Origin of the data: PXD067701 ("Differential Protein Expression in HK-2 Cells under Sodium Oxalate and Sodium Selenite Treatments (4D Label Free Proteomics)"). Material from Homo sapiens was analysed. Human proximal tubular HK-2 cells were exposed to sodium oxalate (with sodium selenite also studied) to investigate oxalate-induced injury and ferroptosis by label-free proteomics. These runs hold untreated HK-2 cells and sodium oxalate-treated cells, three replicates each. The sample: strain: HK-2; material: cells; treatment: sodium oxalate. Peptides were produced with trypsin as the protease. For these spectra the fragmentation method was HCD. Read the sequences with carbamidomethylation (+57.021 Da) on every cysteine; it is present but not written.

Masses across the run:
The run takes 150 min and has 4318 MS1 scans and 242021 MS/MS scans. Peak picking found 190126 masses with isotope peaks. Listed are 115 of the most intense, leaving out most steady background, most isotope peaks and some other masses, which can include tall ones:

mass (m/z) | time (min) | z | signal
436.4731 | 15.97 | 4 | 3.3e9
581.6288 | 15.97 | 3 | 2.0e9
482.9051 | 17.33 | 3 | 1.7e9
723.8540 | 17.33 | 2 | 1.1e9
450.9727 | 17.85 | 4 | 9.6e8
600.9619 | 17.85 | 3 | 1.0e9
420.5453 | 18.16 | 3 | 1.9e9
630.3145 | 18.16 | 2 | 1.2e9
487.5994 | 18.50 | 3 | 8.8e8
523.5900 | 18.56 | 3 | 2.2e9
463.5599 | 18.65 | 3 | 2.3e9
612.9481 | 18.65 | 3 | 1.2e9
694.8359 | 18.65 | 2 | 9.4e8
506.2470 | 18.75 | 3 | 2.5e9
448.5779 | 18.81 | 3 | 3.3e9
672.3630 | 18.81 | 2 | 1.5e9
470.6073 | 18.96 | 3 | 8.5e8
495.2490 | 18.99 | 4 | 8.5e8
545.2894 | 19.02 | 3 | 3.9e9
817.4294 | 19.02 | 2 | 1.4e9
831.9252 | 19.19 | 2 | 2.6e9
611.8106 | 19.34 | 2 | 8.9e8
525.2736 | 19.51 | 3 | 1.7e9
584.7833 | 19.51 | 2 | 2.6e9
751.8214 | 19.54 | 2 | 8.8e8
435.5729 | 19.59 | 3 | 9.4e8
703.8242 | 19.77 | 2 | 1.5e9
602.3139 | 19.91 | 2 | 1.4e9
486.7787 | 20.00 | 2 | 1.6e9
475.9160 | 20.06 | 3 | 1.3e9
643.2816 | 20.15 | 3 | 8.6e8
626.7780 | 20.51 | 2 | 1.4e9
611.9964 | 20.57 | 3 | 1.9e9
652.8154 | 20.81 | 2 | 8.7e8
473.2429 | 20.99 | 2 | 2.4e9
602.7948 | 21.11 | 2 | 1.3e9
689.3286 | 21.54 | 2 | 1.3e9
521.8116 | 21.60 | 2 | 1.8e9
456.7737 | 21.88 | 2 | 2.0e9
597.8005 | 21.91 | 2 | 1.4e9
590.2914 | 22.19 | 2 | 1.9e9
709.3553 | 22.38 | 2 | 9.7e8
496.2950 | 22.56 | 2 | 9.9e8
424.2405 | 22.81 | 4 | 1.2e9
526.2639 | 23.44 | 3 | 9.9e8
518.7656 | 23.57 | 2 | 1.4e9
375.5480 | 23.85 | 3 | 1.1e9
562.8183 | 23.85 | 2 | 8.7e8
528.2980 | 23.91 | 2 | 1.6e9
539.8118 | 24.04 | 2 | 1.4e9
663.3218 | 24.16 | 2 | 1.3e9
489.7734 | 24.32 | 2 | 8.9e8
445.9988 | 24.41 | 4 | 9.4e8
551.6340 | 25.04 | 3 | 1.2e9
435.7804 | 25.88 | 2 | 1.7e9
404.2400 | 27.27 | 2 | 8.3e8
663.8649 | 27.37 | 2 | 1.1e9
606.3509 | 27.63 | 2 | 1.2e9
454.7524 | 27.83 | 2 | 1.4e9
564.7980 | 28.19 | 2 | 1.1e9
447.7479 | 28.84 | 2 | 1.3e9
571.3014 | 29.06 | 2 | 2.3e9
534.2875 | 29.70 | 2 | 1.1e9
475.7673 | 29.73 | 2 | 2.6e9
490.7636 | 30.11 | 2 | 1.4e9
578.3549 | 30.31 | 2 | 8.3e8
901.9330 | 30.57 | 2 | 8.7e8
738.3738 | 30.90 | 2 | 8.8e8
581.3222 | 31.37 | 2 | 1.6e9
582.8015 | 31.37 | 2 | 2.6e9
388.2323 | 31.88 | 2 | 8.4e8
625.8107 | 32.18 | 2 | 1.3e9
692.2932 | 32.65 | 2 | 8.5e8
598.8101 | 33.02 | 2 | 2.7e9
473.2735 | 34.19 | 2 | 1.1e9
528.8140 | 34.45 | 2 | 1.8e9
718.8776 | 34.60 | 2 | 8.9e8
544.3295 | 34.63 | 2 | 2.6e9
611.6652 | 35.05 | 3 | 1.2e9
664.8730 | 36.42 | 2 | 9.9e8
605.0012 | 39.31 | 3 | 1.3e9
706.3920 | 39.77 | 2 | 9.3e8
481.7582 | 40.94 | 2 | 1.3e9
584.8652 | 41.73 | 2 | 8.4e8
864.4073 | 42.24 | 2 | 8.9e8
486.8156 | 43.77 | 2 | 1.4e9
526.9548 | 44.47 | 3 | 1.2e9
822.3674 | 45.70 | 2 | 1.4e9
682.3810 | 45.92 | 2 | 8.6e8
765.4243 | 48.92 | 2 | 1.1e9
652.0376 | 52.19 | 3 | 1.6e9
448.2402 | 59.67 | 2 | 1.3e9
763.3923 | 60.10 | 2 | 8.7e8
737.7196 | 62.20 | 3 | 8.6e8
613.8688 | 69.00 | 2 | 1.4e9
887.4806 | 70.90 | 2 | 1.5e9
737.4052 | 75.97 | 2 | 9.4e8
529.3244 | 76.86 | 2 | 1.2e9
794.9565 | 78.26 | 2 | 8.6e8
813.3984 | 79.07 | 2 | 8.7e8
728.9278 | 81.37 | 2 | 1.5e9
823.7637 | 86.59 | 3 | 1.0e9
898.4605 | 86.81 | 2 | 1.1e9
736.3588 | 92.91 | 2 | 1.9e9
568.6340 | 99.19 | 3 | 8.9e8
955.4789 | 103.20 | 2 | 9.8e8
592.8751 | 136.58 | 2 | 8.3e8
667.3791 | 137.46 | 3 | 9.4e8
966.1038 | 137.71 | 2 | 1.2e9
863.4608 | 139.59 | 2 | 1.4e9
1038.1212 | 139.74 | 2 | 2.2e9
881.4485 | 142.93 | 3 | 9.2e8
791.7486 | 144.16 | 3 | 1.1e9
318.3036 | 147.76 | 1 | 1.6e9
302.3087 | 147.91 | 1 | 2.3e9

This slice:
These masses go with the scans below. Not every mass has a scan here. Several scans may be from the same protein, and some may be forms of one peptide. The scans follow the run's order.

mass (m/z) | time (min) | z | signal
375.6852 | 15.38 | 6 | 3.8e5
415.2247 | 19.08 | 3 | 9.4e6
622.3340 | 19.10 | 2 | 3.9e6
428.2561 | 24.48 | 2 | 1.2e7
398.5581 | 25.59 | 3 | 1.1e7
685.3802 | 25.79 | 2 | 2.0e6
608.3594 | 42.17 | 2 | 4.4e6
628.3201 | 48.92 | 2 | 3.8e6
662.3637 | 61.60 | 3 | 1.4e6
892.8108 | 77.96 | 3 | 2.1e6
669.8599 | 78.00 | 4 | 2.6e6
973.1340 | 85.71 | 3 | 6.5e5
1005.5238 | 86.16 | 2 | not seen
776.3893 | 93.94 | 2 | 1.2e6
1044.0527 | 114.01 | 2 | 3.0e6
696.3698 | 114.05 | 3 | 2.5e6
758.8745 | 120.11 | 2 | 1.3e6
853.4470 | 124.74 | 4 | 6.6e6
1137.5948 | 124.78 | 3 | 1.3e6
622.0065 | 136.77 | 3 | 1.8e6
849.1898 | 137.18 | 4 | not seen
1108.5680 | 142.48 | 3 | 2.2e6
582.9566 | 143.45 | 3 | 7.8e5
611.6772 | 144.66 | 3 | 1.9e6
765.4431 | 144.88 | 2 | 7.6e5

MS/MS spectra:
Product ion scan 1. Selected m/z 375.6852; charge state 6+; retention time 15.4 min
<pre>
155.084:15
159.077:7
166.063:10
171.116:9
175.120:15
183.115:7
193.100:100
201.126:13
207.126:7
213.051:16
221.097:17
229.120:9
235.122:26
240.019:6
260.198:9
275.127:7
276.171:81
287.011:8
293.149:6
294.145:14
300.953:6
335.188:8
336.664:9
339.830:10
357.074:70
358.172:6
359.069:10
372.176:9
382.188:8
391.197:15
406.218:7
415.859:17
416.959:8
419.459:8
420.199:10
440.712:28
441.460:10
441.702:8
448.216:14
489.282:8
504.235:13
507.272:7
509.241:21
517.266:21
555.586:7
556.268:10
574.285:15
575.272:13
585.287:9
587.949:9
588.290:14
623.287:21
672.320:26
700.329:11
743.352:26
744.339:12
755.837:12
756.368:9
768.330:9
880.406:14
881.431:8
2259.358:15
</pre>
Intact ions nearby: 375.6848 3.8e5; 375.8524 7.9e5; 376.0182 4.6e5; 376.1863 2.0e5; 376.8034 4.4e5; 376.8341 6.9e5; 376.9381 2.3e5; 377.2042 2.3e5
Top hit: GYLGPPHQGPPMHHASGHDTR
Confidence: near certain, 99%
From: Cleavage stimulation factor subunit 2 tau variant (CSTF2T, Q9H0L4)
Assigned peaks:
175.120,y1
276.171,y2
585.287,y5
293.149,y5^2
672.320,y6
336.664,y6^2
743.352,y7
372.176,y7^2
880.406,y8
440.712,y8^2
294.145,y8^3
509.241,y9^2
339.830,y9^3
623.287,y11^2
415.859,y11^3
448.216,y12^3
700.329,y13^2
587.949,y16^3
221.097,b2
391.197,b4
555.586,b16^3
755.837,y14-NH3^2
193.100,a2
155.084,internal-GP
159.077,internal-AS
171.116,internal-LG
207.126,internal-PH-CO
235.122,internal-PH
275.127,internal-HH

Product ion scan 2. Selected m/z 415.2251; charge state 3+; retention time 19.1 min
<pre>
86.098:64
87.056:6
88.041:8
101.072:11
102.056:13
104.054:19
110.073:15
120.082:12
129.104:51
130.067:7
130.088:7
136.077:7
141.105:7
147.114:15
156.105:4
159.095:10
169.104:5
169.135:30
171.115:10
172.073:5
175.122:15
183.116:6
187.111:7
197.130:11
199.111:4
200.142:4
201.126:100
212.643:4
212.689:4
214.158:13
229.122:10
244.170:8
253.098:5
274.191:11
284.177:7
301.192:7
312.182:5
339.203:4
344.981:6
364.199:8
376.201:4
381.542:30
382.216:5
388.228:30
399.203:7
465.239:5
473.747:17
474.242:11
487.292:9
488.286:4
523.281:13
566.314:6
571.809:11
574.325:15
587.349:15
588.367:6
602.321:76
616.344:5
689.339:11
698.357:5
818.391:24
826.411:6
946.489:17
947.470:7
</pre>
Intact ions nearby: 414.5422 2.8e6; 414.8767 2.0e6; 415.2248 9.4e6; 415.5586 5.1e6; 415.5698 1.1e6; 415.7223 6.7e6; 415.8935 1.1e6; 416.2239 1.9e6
Top hit: TPVKEDWNVR
Confidence: near certain, 99%
From: General transcription factor II-I (GTF2I, P78347)
Assigned peaks:
175.122,y1
274.191,y2
388.228,y3
574.325,y4
689.339,y5
818.391,y6
946.489,y7
473.747,y7^2
523.281,y8^2
571.809,y9^2
381.542,y9^3
199.111,b2
465.239,y7-NH3^2
171.115,a2
87.056,imm. N
88.041,imm. D
102.056,imm. E
159.095,imm. W

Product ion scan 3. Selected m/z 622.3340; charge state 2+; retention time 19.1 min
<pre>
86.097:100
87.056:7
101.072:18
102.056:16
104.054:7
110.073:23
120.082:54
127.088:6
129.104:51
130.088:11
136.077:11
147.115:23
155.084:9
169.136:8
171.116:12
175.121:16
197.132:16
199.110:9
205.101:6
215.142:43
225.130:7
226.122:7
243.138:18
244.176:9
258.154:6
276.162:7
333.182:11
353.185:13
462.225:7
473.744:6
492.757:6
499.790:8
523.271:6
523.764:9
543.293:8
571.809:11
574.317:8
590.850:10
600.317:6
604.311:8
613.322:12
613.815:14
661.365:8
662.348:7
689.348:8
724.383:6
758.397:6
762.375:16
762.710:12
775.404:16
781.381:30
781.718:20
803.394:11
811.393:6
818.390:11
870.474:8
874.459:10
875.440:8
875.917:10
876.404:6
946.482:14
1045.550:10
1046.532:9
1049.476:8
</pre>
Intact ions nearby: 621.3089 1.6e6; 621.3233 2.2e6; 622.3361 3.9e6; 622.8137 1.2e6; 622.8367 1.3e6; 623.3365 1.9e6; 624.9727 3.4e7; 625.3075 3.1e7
Same neutral mass as scan 2, at another charge and at about the same time. Recurring here: scan 2's y1, y4, y5, y6, y7, y7^2, y8^2 and y9^2.
Top hit: TPVKEDWNVR
Confidence: very likely, 95%
From: General transcription factor II-I (GTF2I, P78347)
Assigned peaks:
175.121,y1
574.317,y4
689.348,y5
818.390,y6
946.482,y7
473.744,y7^2
1045.550,y8
523.271,y8^2
571.809,y9^2
199.110,b2
171.116,a2
613.322,prec-H2O^2
613.815,prec-NH3^2
87.056,imm. N
102.056,imm. E

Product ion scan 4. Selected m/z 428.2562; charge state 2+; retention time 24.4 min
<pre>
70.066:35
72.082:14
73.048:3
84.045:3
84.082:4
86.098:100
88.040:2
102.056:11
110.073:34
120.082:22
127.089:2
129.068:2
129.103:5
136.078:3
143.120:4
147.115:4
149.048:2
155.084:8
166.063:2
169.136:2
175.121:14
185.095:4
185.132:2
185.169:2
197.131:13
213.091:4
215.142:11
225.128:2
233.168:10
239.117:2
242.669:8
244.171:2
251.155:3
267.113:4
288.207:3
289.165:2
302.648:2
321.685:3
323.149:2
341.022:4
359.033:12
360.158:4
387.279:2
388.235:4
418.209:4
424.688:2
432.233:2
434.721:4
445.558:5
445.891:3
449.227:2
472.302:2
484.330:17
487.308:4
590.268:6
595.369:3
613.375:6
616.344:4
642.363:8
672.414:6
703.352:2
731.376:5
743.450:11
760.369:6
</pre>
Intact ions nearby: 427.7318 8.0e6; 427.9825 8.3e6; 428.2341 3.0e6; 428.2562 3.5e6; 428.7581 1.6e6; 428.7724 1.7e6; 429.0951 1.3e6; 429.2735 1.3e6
Top hit: ELEPVLR
Confidence: very likely, 85%
From: Receptor-interacting serine/threonine-protein kinase 2 (RIPK2, O43353)
Assigned peaks:
175.121,y1
288.207,y2
387.279,y3
484.330,y4
242.669,y4^2
613.375,y5
595.369,y5-H2O
225.128,b2-H2O
102.056,a1
215.142,a2
169.136,internal-PV-CO
197.131,internal-PV
70.066,imm. P
72.082,imm. V
84.045,imm. E-H2O
86.098,imm. L/I

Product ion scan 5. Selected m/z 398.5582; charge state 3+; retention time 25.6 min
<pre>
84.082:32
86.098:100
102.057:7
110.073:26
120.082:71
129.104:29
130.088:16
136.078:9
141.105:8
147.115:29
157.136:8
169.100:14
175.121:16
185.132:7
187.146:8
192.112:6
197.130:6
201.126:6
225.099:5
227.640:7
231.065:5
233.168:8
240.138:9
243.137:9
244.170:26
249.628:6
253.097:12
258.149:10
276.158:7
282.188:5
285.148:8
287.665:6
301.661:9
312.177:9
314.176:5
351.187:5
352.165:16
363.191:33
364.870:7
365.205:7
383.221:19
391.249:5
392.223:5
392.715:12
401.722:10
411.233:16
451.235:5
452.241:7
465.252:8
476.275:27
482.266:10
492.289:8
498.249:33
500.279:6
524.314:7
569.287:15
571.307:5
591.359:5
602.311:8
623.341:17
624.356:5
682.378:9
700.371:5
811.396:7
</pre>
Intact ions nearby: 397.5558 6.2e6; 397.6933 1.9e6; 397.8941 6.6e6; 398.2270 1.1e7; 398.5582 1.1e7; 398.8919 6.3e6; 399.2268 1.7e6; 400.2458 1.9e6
Top hit: EKEIAFLSEK
Confidence: near certain, 99%
From: Inhibitor of nuclear factor kappa-B kinase-interacting protein (IKBIP, Q70UQ0)
Assigned peaks:
147.115,y1
276.158,y2
363.191,y3
476.275,y4
623.341,y5
312.177,y5^2
258.149,b2
500.279,b4
571.307,b5
129.104,y1-H2O
130.088,y1-NH3
240.138,b2-H2O
482.266,b4-H2O
700.371,b6-H2O
351.187,b6-NH3^2
451.235,b8-NH3^2
102.057,a1
157.136,internal-IA-CO
185.132,internal-IA
201.126,internal-LS
243.137,internal-EI
314.176,internal-EIA
84.082,imm. K-NH3
86.098,imm. L/I
120.082,imm. F

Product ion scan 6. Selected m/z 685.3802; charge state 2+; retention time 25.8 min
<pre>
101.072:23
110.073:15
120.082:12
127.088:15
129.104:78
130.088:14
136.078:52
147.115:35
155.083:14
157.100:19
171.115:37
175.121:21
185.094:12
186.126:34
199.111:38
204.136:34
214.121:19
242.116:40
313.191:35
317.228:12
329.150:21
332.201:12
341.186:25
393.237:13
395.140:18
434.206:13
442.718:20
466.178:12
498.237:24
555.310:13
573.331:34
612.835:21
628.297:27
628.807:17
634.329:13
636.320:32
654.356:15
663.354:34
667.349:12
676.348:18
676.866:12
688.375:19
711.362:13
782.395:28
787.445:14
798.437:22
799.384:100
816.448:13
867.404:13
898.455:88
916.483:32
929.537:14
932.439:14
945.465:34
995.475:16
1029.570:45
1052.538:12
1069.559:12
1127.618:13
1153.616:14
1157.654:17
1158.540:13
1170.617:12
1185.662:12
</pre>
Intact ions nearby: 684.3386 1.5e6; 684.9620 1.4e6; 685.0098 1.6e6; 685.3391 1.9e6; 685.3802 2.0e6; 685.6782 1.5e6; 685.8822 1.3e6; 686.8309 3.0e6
Top hit: SPGVIEVQEVQGK
Confidence: near certain, 99%
From: DNA-directed RNA polymerases I and III subunit RPAC1 (POLR1C, O15160)
Assigned peaks:
147.115,y1
204.136,y2
332.201,y3
688.375,y6
787.445,y7
916.483,y8
1029.570,y9
1185.662,y11
185.094,b2
242.116,b3
341.186,b4
129.104,y1-H2O
130.088,y1-NH3
186.126,y2-H2O
157.100,a2
214.121,a3
313.191,a4
676.866,prec-NH3^2
101.072,imm. Q

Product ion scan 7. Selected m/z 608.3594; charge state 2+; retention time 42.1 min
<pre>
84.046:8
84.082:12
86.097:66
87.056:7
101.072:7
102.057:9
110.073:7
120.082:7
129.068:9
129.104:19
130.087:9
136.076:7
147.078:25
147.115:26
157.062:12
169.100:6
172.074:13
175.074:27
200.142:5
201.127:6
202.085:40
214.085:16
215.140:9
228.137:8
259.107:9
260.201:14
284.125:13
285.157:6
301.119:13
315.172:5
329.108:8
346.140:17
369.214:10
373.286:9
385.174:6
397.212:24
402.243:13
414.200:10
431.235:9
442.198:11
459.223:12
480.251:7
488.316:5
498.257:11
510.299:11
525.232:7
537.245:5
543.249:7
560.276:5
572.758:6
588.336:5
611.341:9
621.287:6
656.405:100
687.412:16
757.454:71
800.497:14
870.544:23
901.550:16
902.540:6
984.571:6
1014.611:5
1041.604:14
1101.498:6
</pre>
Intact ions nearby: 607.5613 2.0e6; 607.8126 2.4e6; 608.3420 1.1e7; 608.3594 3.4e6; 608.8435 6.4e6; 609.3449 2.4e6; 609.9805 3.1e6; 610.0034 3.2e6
Top hit: SNLTIVQAEIK
Confidence: near certain, 99%
From: Inhibitor of nuclear factor kappa-B kinase-interacting protein (IKBIP, Q70UQ0)
Assigned peaks:
147.115,y1
260.201,y2
588.336,y5
687.412,y6
800.497,y7
901.550,y8
202.085,b2
315.172,b3
129.104,y1-H2O
130.087,y1-NH3
611.341,b6-NH3
84.046,imm. E-H2O
84.082,imm. K-NH3
86.097,imm. L/I
87.056,imm. N
101.072,imm. Q
102.057,imm. E

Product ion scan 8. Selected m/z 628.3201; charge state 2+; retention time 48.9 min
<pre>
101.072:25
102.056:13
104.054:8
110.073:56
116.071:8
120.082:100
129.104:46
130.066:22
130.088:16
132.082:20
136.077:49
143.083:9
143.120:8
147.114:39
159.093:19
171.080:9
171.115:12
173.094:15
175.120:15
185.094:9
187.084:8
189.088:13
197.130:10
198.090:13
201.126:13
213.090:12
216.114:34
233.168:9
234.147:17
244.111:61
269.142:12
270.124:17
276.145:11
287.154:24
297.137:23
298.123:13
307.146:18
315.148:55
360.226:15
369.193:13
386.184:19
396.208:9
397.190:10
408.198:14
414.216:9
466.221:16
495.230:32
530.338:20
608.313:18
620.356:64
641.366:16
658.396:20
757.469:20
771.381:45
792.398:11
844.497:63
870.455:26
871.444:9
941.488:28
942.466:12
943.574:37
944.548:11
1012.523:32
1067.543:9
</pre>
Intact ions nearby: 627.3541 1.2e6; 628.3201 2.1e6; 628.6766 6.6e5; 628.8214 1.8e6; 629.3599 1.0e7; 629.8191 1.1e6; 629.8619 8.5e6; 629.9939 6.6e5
Top hit: GWAAVYLSTCK
Confidence: near certain, 99%
From: Tapasin (TAPBP, O15533)
Assigned peaks:
147.114,y1
307.146,y2
408.198,y3
495.230,y4
608.313,y5
771.381,y6
870.455,y7
941.488,y8
1012.523,y9
244.111,b2
315.148,b3
386.184,b4
129.104,y1-H2O
130.088,y1-NH3
297.137,b3-H2O
216.114,a2
287.154,a3
136.077,imm. Y
159.093,imm. W

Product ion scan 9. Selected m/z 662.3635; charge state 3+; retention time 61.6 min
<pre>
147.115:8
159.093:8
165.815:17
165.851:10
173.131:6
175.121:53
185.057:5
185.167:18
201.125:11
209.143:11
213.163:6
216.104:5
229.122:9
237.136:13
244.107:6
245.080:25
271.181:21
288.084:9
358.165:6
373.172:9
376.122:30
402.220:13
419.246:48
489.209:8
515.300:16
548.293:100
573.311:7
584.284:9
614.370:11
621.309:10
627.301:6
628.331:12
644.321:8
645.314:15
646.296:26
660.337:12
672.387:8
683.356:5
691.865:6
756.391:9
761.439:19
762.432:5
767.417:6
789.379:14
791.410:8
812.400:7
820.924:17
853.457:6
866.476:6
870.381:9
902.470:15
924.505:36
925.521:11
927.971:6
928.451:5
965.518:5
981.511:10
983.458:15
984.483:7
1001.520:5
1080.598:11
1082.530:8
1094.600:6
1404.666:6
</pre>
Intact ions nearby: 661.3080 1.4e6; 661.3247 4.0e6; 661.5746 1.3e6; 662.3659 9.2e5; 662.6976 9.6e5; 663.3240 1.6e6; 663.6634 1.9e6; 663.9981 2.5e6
Top hit: LVYNNTSIVQDEILAHR
Confidence: toss-up, 60%
From: DNA-directed RNA polymerases I and III subunit RPAC1 (POLR1C, O15160), if the peptide is right
Assigned peaks:
175.121,y1
853.457,y7
981.511,y8
1080.598,y9
213.163,b2
927.971,y16-NH3^2
185.167,a2

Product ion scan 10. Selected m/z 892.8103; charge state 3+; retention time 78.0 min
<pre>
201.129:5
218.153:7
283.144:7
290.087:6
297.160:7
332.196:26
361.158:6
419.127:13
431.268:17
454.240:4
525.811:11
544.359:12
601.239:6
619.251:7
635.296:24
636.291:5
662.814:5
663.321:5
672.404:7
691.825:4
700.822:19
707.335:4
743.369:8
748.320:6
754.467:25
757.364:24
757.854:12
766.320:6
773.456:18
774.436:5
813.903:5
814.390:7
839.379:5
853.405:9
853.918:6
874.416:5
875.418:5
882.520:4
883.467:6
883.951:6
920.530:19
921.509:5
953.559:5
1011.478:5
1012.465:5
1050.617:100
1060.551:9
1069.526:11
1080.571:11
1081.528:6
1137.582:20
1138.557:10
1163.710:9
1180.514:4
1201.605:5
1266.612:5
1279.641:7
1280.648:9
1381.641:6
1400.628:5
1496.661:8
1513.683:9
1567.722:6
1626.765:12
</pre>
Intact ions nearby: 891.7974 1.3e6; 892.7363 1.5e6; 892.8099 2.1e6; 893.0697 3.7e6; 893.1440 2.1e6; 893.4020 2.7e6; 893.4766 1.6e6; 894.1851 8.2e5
Top hit: KIEAAHCLACDMLIPAQPQLLQR
Confidence: very likely, 90%
From: A-kinase anchor protein 8 (AKAP8, O43823)
Assigned peaks:
754.467,y6
882.520,y7
953.559,y8
1050.617,y9
525.811,y9^2
1163.710,y10
635.296,b11^2
1400.628,b12
700.822,b12^2
1513.683,b13
757.364,b13^2
1626.765,b14
813.903,b14^2
691.825,b12-H2O^2
1496.661,b13-NH3
853.405,b15-H2O^2
853.918,b15-NH3^2
297.160,internal-PAQ

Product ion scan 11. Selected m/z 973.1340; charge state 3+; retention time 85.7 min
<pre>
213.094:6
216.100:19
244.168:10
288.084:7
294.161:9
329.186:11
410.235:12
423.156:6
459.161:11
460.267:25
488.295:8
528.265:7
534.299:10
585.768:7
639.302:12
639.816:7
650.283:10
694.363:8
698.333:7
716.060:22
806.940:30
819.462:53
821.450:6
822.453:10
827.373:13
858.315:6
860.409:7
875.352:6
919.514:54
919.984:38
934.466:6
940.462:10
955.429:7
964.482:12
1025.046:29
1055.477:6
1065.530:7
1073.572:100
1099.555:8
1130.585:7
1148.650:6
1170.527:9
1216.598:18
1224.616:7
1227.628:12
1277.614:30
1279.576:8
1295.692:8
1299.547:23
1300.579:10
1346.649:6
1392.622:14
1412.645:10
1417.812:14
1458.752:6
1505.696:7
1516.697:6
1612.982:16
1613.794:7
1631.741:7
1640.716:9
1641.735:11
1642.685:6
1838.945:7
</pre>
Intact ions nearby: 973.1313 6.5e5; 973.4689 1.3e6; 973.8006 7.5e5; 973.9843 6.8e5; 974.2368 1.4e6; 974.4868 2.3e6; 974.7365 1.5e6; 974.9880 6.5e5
Top hit: VGHMSSVELDDELLDPDMDPPHPFPK
Confidence: near certain, 99%
From: H(+)/Cl(-) exchange transporter 7 (CLCN7, P51798)
Assigned peaks:
244.168,y2
488.295,y4
819.462,y7
410.235,y7^2
934.466,y8
1065.530,y9
1277.614,y11
639.302,y11^2
1392.622,y12
1505.696,y13
294.161,b3
698.333,b7
827.373,b8
940.462,b9
1055.477,b10
1170.527,b11
585.768,b11^2
1299.547,b12
650.283,b12^2
1412.645,b13
1640.716,b15
860.409,b16-H2O^2
459.161,internal-DPDM

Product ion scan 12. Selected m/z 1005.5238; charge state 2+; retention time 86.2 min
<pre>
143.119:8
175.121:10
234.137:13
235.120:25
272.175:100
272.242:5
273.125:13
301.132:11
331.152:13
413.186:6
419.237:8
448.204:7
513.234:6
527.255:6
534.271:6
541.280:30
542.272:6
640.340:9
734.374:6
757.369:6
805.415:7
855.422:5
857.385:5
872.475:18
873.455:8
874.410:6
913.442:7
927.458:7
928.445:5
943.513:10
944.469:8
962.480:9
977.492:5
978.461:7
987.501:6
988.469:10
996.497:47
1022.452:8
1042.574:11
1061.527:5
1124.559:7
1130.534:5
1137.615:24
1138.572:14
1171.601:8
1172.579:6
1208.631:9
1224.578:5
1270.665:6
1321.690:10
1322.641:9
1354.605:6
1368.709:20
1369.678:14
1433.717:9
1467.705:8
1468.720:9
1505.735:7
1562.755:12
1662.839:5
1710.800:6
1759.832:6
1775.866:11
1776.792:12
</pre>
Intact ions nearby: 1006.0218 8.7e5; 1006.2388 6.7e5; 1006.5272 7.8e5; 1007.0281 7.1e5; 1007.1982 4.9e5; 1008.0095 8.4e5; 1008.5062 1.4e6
Top hit: HPNDLYVEGLPENIPFR
Confidence: near certain, 99%
From: General transcription factor II-I (GTF2I, P78347)
Assigned peaks:
175.121,y1
419.237,y3
872.475,y7
1042.574,y9
1171.601,y10
1270.665,y11
1433.717,y12
1775.866,y15
235.120,b2
513.234,b9^2
1138.572,b10
855.422,y7-NH3
928.445,y16-NH3^2
331.152,b3-H2O
996.497,prec-H2O^2

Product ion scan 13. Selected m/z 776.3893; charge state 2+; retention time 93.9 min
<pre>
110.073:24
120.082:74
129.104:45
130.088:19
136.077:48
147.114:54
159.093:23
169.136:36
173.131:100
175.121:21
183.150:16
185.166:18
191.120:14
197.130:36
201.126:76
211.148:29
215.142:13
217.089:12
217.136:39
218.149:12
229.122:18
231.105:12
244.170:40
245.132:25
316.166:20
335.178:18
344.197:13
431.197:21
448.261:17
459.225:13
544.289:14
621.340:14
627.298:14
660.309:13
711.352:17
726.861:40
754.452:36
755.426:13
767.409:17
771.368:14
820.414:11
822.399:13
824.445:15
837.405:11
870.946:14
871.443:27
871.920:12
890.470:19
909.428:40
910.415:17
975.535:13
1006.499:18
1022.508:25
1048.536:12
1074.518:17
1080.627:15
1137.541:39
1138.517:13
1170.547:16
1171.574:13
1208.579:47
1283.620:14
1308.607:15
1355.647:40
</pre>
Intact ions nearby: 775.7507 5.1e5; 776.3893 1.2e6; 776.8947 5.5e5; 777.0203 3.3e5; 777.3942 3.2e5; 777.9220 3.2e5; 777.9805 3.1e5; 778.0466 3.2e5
Top hit: VPFADLSNMEIGMK
Confidence: near certain, 99%
From: Scaffold protein ILK (ILK, Q13418)
Assigned peaks:
147.114,y1
335.178,y3
448.261,y4
822.399,y7
909.428,y8
1022.508,y9
1137.541,y10
1208.579,y11
1355.647,y12
726.861,y13^2
197.130,b2
344.197,b3
129.104,y1-H2O
130.088,y1-NH3
169.136,a2
316.166,internal-PFA
431.197,internal-PFAD
120.082,imm. F

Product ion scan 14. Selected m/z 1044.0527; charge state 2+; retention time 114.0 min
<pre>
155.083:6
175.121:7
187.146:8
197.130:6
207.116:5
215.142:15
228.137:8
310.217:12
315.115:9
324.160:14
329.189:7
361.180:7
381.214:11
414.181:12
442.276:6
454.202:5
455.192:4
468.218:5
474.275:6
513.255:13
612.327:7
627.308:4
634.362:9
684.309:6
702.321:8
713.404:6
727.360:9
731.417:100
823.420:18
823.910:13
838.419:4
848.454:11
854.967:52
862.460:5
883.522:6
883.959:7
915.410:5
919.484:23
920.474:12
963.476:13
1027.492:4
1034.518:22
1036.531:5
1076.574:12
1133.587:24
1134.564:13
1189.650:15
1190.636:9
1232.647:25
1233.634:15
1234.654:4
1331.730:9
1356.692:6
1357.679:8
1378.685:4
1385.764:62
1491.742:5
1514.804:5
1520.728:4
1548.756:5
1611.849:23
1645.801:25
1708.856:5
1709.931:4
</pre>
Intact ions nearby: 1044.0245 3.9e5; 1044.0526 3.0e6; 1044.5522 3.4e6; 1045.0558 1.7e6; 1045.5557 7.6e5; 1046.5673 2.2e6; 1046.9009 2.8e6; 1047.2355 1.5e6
Top hit: ITINPGCVVVDGMPPGVSFK
Confidence: near certain, 99%
From: General transcription factor II-I (GTF2I, P78347)
Assigned peaks:
381.214,y3
634.362,y6
731.417,y7
862.460,y8
919.484,y9
1034.518,y10
1133.587,y11
1232.647,y12
1331.730,y13
1491.742,y14
1548.756,y15
1645.801,y16
823.420,y16^2
215.142,b2
442.276,b4
1356.692,b13
713.404,y7-H2O
197.130,b2-H2O
310.217,b3-H2O
838.419,b8-NH3
1036.531,b10-NH3
187.146,a2
155.083,internal-PG
228.137,internal-IN
315.115,internal-PGC
513.255,internal-PGCVV
612.327,internal-PGCVVV

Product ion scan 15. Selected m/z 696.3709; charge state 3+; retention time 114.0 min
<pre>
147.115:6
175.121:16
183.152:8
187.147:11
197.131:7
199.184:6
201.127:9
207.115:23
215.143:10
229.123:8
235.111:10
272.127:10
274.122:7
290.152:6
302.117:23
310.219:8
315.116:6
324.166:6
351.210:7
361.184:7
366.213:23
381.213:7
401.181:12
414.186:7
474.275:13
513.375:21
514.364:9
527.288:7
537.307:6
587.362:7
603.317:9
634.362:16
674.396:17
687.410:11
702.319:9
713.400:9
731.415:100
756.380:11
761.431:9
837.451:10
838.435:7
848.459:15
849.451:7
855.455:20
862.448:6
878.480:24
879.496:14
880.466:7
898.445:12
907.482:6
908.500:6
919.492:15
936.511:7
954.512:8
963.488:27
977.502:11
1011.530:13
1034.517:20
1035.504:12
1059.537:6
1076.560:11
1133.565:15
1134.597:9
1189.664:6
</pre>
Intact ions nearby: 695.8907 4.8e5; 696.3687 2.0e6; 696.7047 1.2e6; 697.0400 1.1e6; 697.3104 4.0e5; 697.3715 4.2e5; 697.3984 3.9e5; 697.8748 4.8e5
The same neutral mass as scan 14, in a different charge state and at about the same time. Shared peaks include scan 14's b2, y3, y6, y7, y8, y9, y10 and y11.
Top hit: ITINPGCVVVDGMPPGVSFK
Confidence: near certain, 99%
From: General transcription factor II-I (GTF2I, P78347)
Assigned peaks:
147.115,y1
381.213,y3
537.307,y5
634.362,y6
731.415,y7
366.213,y7^2
862.448,y8
919.492,y9
1034.517,y10
1133.565,y11
215.143,b2
756.380,b7
855.455,b8
954.512,b9
713.400,y7-H2O
197.131,b2-H2O
310.219,b3-H2O
837.451,b8-H2O
838.435,b8-NH3
936.511,b9-H2O
187.147,a2
272.127,internal-VDG
315.116,internal-PGC
414.186,internal-PGCV

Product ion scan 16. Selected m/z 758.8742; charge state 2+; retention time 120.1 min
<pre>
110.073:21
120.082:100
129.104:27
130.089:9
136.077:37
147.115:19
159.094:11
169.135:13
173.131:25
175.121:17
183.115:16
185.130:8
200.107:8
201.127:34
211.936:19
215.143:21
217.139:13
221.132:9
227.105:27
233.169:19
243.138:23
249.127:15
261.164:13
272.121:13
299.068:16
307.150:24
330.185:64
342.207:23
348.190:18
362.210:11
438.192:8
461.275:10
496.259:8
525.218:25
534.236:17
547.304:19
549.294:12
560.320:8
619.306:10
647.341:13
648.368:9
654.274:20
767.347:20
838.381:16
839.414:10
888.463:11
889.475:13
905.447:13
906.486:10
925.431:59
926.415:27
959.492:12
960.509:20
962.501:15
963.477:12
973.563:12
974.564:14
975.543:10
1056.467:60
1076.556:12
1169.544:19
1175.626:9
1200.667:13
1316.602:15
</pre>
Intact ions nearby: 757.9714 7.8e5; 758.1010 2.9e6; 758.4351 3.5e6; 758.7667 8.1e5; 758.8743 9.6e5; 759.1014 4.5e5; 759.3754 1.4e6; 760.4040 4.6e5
Top hit: VTFLMSALESMCK
Confidence: near certain, 99%
From: General transcription factor II-I (GTF2I, P78347)
Assigned peaks:
147.115,y1
307.150,y2
438.192,y3
525.218,y4
654.274,y5
767.347,y6
838.381,y7
925.431,y8
1056.467,y9
1169.544,y10
1316.602,y11
201.127,b2
348.190,b3
461.275,b4
129.104,y1-H2O
130.089,y1-NH3
183.115,b2-H2O
330.185,b3-H2O
173.131,a2
362.210,internal-TFL
120.082,imm. F

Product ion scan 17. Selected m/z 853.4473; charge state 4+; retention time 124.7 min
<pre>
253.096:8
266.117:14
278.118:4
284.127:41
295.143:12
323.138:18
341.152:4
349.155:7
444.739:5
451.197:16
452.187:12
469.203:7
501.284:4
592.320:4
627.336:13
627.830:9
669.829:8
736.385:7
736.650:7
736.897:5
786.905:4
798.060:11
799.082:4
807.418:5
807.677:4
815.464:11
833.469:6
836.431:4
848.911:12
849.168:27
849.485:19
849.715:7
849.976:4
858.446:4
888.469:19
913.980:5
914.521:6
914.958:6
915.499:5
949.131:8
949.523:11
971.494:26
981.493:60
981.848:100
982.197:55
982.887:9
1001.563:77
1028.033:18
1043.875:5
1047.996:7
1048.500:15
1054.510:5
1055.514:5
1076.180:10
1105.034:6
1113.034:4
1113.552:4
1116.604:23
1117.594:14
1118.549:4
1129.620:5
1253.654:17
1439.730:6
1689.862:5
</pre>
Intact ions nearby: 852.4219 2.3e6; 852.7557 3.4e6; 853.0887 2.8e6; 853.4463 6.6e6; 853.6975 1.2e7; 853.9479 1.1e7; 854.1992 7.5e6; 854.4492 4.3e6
Top hit: QGPGEPPPRPDLDPELYLSVHDPAGALQAAFR
Confidence: very likely, 90%
From: Tapasin (TAPBP, O15533)
Assigned peaks:
592.320,y5
833.469,y8
1001.563,y10
501.284,y10^2
1253.654,y12
1439.730,y14
858.446,y16^2
1028.033,y19^2
981.493,y27^3
469.203,b5
266.117,b3-NH3
323.138,b4-NH3
451.197,b5-H2O
669.829,b13-H2O^2
849.168,prec-NH3^4

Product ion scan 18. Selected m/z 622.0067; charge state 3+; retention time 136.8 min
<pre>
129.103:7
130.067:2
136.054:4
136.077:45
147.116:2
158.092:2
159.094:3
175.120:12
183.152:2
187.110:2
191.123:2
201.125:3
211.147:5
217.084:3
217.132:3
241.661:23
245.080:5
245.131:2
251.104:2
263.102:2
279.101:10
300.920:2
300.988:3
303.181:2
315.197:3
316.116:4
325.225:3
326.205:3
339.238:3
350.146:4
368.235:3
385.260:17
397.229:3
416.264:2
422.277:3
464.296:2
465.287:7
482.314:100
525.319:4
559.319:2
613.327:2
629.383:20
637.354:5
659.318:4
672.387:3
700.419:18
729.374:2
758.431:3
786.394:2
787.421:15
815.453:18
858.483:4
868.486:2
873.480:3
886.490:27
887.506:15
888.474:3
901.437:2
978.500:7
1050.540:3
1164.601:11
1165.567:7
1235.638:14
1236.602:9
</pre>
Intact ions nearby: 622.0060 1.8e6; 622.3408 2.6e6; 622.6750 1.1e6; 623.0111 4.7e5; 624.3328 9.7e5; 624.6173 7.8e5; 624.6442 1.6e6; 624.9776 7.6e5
Top hit: KPLWFDVYDAFPPLR
Confidence: near certain, 99%
From: Small ribosomal subunit protein mS23 (MRPS23, Q9Y3D9)
Assigned peaks:
175.120,y1
385.260,y3
482.314,y4
241.661,y4^2
629.383,y5
315.197,y5^2
700.419,y6
815.453,y7
978.500,y8
339.238,b3
525.319,b4
672.387,b5
787.421,b6
886.490,b7
1164.601,b9
1235.638,b10
158.092,y1-NH3
368.235,y3-NH3
465.287,y4-NH3
868.486,b7-H2O
183.152,internal-PL-CO
211.147,internal-PL
245.131,internal-FP
251.104,internal-YD-CO
279.101,internal-YD
397.229,internal-PLW
136.077,imm. Y
159.094,imm. W

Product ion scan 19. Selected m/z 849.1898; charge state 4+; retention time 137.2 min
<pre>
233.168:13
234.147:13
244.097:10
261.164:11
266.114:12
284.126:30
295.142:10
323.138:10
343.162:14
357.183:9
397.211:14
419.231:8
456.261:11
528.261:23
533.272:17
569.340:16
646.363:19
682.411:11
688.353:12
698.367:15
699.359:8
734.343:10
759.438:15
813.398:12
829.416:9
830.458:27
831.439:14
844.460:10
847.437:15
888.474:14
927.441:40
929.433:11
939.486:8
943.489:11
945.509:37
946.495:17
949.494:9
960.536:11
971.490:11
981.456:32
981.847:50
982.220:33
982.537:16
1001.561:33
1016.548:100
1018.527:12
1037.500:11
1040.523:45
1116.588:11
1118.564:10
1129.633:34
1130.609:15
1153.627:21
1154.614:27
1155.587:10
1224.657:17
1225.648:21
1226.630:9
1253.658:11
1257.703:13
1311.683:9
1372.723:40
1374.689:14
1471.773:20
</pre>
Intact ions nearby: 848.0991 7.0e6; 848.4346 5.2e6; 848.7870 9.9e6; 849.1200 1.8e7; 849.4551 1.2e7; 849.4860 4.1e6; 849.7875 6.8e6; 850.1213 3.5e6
Top hit: (pyro)-QGPGEPPPRPDLDPELYLSVHDPAGALQAAFR
Confidence: toss-up, 60%
From: Tapasin (TAPBP, O15533), if the peptide is right
Assigned peaks:
1001.561,y10
1116.588,y11
1253.658,y12
1471.773,y27^2
266.114,b3
323.138,b4
295.142,a4

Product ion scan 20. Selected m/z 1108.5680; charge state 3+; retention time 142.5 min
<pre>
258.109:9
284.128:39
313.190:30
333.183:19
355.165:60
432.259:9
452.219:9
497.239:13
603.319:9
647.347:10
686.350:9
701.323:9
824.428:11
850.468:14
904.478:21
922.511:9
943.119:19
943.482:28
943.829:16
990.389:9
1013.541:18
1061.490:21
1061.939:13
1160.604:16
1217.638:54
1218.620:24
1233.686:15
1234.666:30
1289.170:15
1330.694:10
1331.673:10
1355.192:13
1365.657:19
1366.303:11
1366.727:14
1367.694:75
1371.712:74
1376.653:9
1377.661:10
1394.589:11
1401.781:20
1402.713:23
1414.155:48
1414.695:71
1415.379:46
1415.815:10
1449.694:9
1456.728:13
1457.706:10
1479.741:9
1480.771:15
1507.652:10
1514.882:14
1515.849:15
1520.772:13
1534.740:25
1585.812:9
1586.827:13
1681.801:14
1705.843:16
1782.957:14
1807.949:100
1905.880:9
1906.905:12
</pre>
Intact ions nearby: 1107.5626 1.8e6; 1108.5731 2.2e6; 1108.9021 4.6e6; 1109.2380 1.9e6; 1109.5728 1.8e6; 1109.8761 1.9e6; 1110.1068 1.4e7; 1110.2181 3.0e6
Top hit: AAPGEAPPELLCLVSHFYPSGGLEVEWELR
Confidence: toss-up, 60%
From: Tapasin (TAPBP, O15533), if the peptide is right
Assigned peaks:
603.319,y4
1371.712,y12
686.350,y12^2
1534.740,y13
1681.801,y14
1905.880,y16
1365.657,y23^2
1449.694,y25^2
497.239,b6

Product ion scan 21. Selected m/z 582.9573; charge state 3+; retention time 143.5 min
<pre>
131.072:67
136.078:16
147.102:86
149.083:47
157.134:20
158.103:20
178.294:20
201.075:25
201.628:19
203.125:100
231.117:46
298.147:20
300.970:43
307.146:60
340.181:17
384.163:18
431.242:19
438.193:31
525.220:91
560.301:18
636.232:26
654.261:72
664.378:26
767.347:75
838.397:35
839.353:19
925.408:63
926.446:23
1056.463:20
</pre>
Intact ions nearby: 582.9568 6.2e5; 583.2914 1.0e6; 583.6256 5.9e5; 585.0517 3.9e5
Against scan 16, the neutral mass is about 230.12 Da heavier. Recurring here: that scan's y2, y4, y5, y6 and y9.
Top hit: MVVTFLMSALESMCK
Confidence: near certain, 99%
From: General transcription factor II-I (GTF2I, P78347)
Assigned peaks:
307.146,y2
525.220,y4
654.261,y5
767.347,y6
925.408,y8
1056.463,y9
231.117,b2
203.125,a2

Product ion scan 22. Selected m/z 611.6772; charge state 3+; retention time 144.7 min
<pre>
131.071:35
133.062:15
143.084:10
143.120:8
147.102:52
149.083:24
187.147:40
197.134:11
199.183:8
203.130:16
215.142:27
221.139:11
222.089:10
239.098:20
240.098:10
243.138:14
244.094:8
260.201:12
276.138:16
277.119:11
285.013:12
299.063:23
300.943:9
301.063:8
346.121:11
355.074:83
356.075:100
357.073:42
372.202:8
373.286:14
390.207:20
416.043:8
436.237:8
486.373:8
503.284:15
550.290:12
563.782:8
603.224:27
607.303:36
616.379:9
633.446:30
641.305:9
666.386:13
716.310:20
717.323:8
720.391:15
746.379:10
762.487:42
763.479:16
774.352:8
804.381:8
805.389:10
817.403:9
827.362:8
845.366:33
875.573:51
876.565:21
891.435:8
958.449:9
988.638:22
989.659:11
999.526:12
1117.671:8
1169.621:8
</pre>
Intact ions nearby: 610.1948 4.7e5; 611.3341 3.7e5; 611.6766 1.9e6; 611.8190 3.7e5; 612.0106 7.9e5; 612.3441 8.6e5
Top hit: AADCGQLEILEFLLLK
Confidence: near certain, 99%
From: Myotrophin (MTPN, P58546)
Assigned peaks:
260.201,y2
373.286,y3
187.147,y3^2
486.373,y4
633.446,y5
762.487,y6
875.573,y7
143.084,b2
603.224,b6
716.310,b7
958.449,b9
346.121,internal-CGQ
390.207,internal-LEF

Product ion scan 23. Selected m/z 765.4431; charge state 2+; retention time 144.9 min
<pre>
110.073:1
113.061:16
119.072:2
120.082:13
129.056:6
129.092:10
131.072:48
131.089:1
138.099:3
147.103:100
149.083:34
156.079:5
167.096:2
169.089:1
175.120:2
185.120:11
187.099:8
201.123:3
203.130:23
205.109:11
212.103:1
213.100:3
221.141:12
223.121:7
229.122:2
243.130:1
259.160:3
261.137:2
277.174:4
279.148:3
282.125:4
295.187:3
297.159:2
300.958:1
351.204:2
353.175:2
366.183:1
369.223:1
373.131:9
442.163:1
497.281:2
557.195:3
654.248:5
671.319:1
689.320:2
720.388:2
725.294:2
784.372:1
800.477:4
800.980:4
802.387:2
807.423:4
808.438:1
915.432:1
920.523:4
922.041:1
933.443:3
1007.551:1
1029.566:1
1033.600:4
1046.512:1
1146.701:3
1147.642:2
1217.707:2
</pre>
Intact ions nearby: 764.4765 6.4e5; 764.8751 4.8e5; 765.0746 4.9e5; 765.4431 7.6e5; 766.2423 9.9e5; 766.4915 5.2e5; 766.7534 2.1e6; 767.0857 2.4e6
Top hit: NPTALLLSAVMMLR
Confidence: likely, 70%
From: Isocitrate dehydrogenase [NAD] subunit alpha, mitochondrial (IDH3A, P50213), if the peptide is right
Assigned peaks:
175.120,y1
720.388,y6
807.423,y7
920.523,y8
1033.600,y9
1217.707,y11
212.103,b2
497.281,b5
366.183,b4-H2O

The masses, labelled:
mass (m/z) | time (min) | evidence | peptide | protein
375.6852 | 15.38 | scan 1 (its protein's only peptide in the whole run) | GYLGPPHQGPPMHHASGHDTR | CSTF2T (rests on one peptide)
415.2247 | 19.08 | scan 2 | TPVKEDWNVR | GTF2I
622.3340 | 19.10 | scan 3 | TPVKEDWNVR | GTF2I
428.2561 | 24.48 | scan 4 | ELEPVLR | RIPK2
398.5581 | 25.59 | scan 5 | EKEIAFLSEK | IKBIP
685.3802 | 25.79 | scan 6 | SPGVIEVQEVQGK | POLR1C
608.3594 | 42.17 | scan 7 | SNLTIVQAEIK | IKBIP
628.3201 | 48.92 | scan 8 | GWAAVYLSTCK | TAPBP
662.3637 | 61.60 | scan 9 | LVYNNTSIVQDEILAHR (uncertain) | POLR1C, if the peptide is right
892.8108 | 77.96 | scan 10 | KIEAAHCLACDMLIPAQPQLLQR | AKAP8
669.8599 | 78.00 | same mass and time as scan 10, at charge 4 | KIEAAHCLACDMLIPAQPQLLQR | AKAP8
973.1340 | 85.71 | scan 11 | VGHMSSVELDDELLDPDMDPPHPFPK | CLCN7
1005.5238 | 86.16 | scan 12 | HPNDLYVEGLPENIPFR | GTF2I
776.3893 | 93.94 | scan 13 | VPFADLSNMEIGMK | ILK
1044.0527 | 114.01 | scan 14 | ITINPGCVVVDGMPPGVSFK | GTF2I
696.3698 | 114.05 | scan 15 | ITINPGCVVVDGMPPGVSFK | GTF2I
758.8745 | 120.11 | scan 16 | VTFLMSALESMCK | GTF2I
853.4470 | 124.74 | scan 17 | QGPGEPPPRPDLDPELYLSVHDPAGALQAAFR | TAPBP
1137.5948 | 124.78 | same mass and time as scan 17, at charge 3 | QGPGEPPPRPDLDPELYLSVHDPAGALQAAFR | TAPBP
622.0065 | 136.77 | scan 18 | KPLWFDVYDAFPPLR | MRPS23
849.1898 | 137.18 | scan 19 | (pyro)-QGPGEPPPRPDLDPELYLSVHDPAGALQAAFR (uncertain) | TAPBP, if the peptide is right
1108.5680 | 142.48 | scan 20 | AAPGEAPPELLCLVSHFYPSGGLEVEWELR (uncertain) | TAPBP, if the peptide is right
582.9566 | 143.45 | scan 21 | MVVTFLMSALESMCK | GTF2I
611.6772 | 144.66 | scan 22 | AADCGQLEILEFLLLK | MTPN
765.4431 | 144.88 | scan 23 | NPTALLLSAVMMLR (uncertain) | IDH3A, if the peptide is right

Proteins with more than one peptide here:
- Scans 2, 3, 12, 14, 15, 16 and 21: 5 peptides of General transcription factor II-I (GTF2I, P78347). These scans cover residues 21-35, 498-514, 558-567 and 897-916 of its 998 residues.
- Scans 5 and 7: 2 peptides of Inhibitor of nuclear factor kappa-B kinase-interacting protein (IKBIP, Q70UQ0). These scans cover residues 316-325 and 327-337 of its 350 residues.
- Scans 8 and 17: 2 peptides of Tapasin (TAPBP, O15533). These scans cover residues 49-80 and 431-441 of its 448 residues. Scans 19 and 20 may belong here too.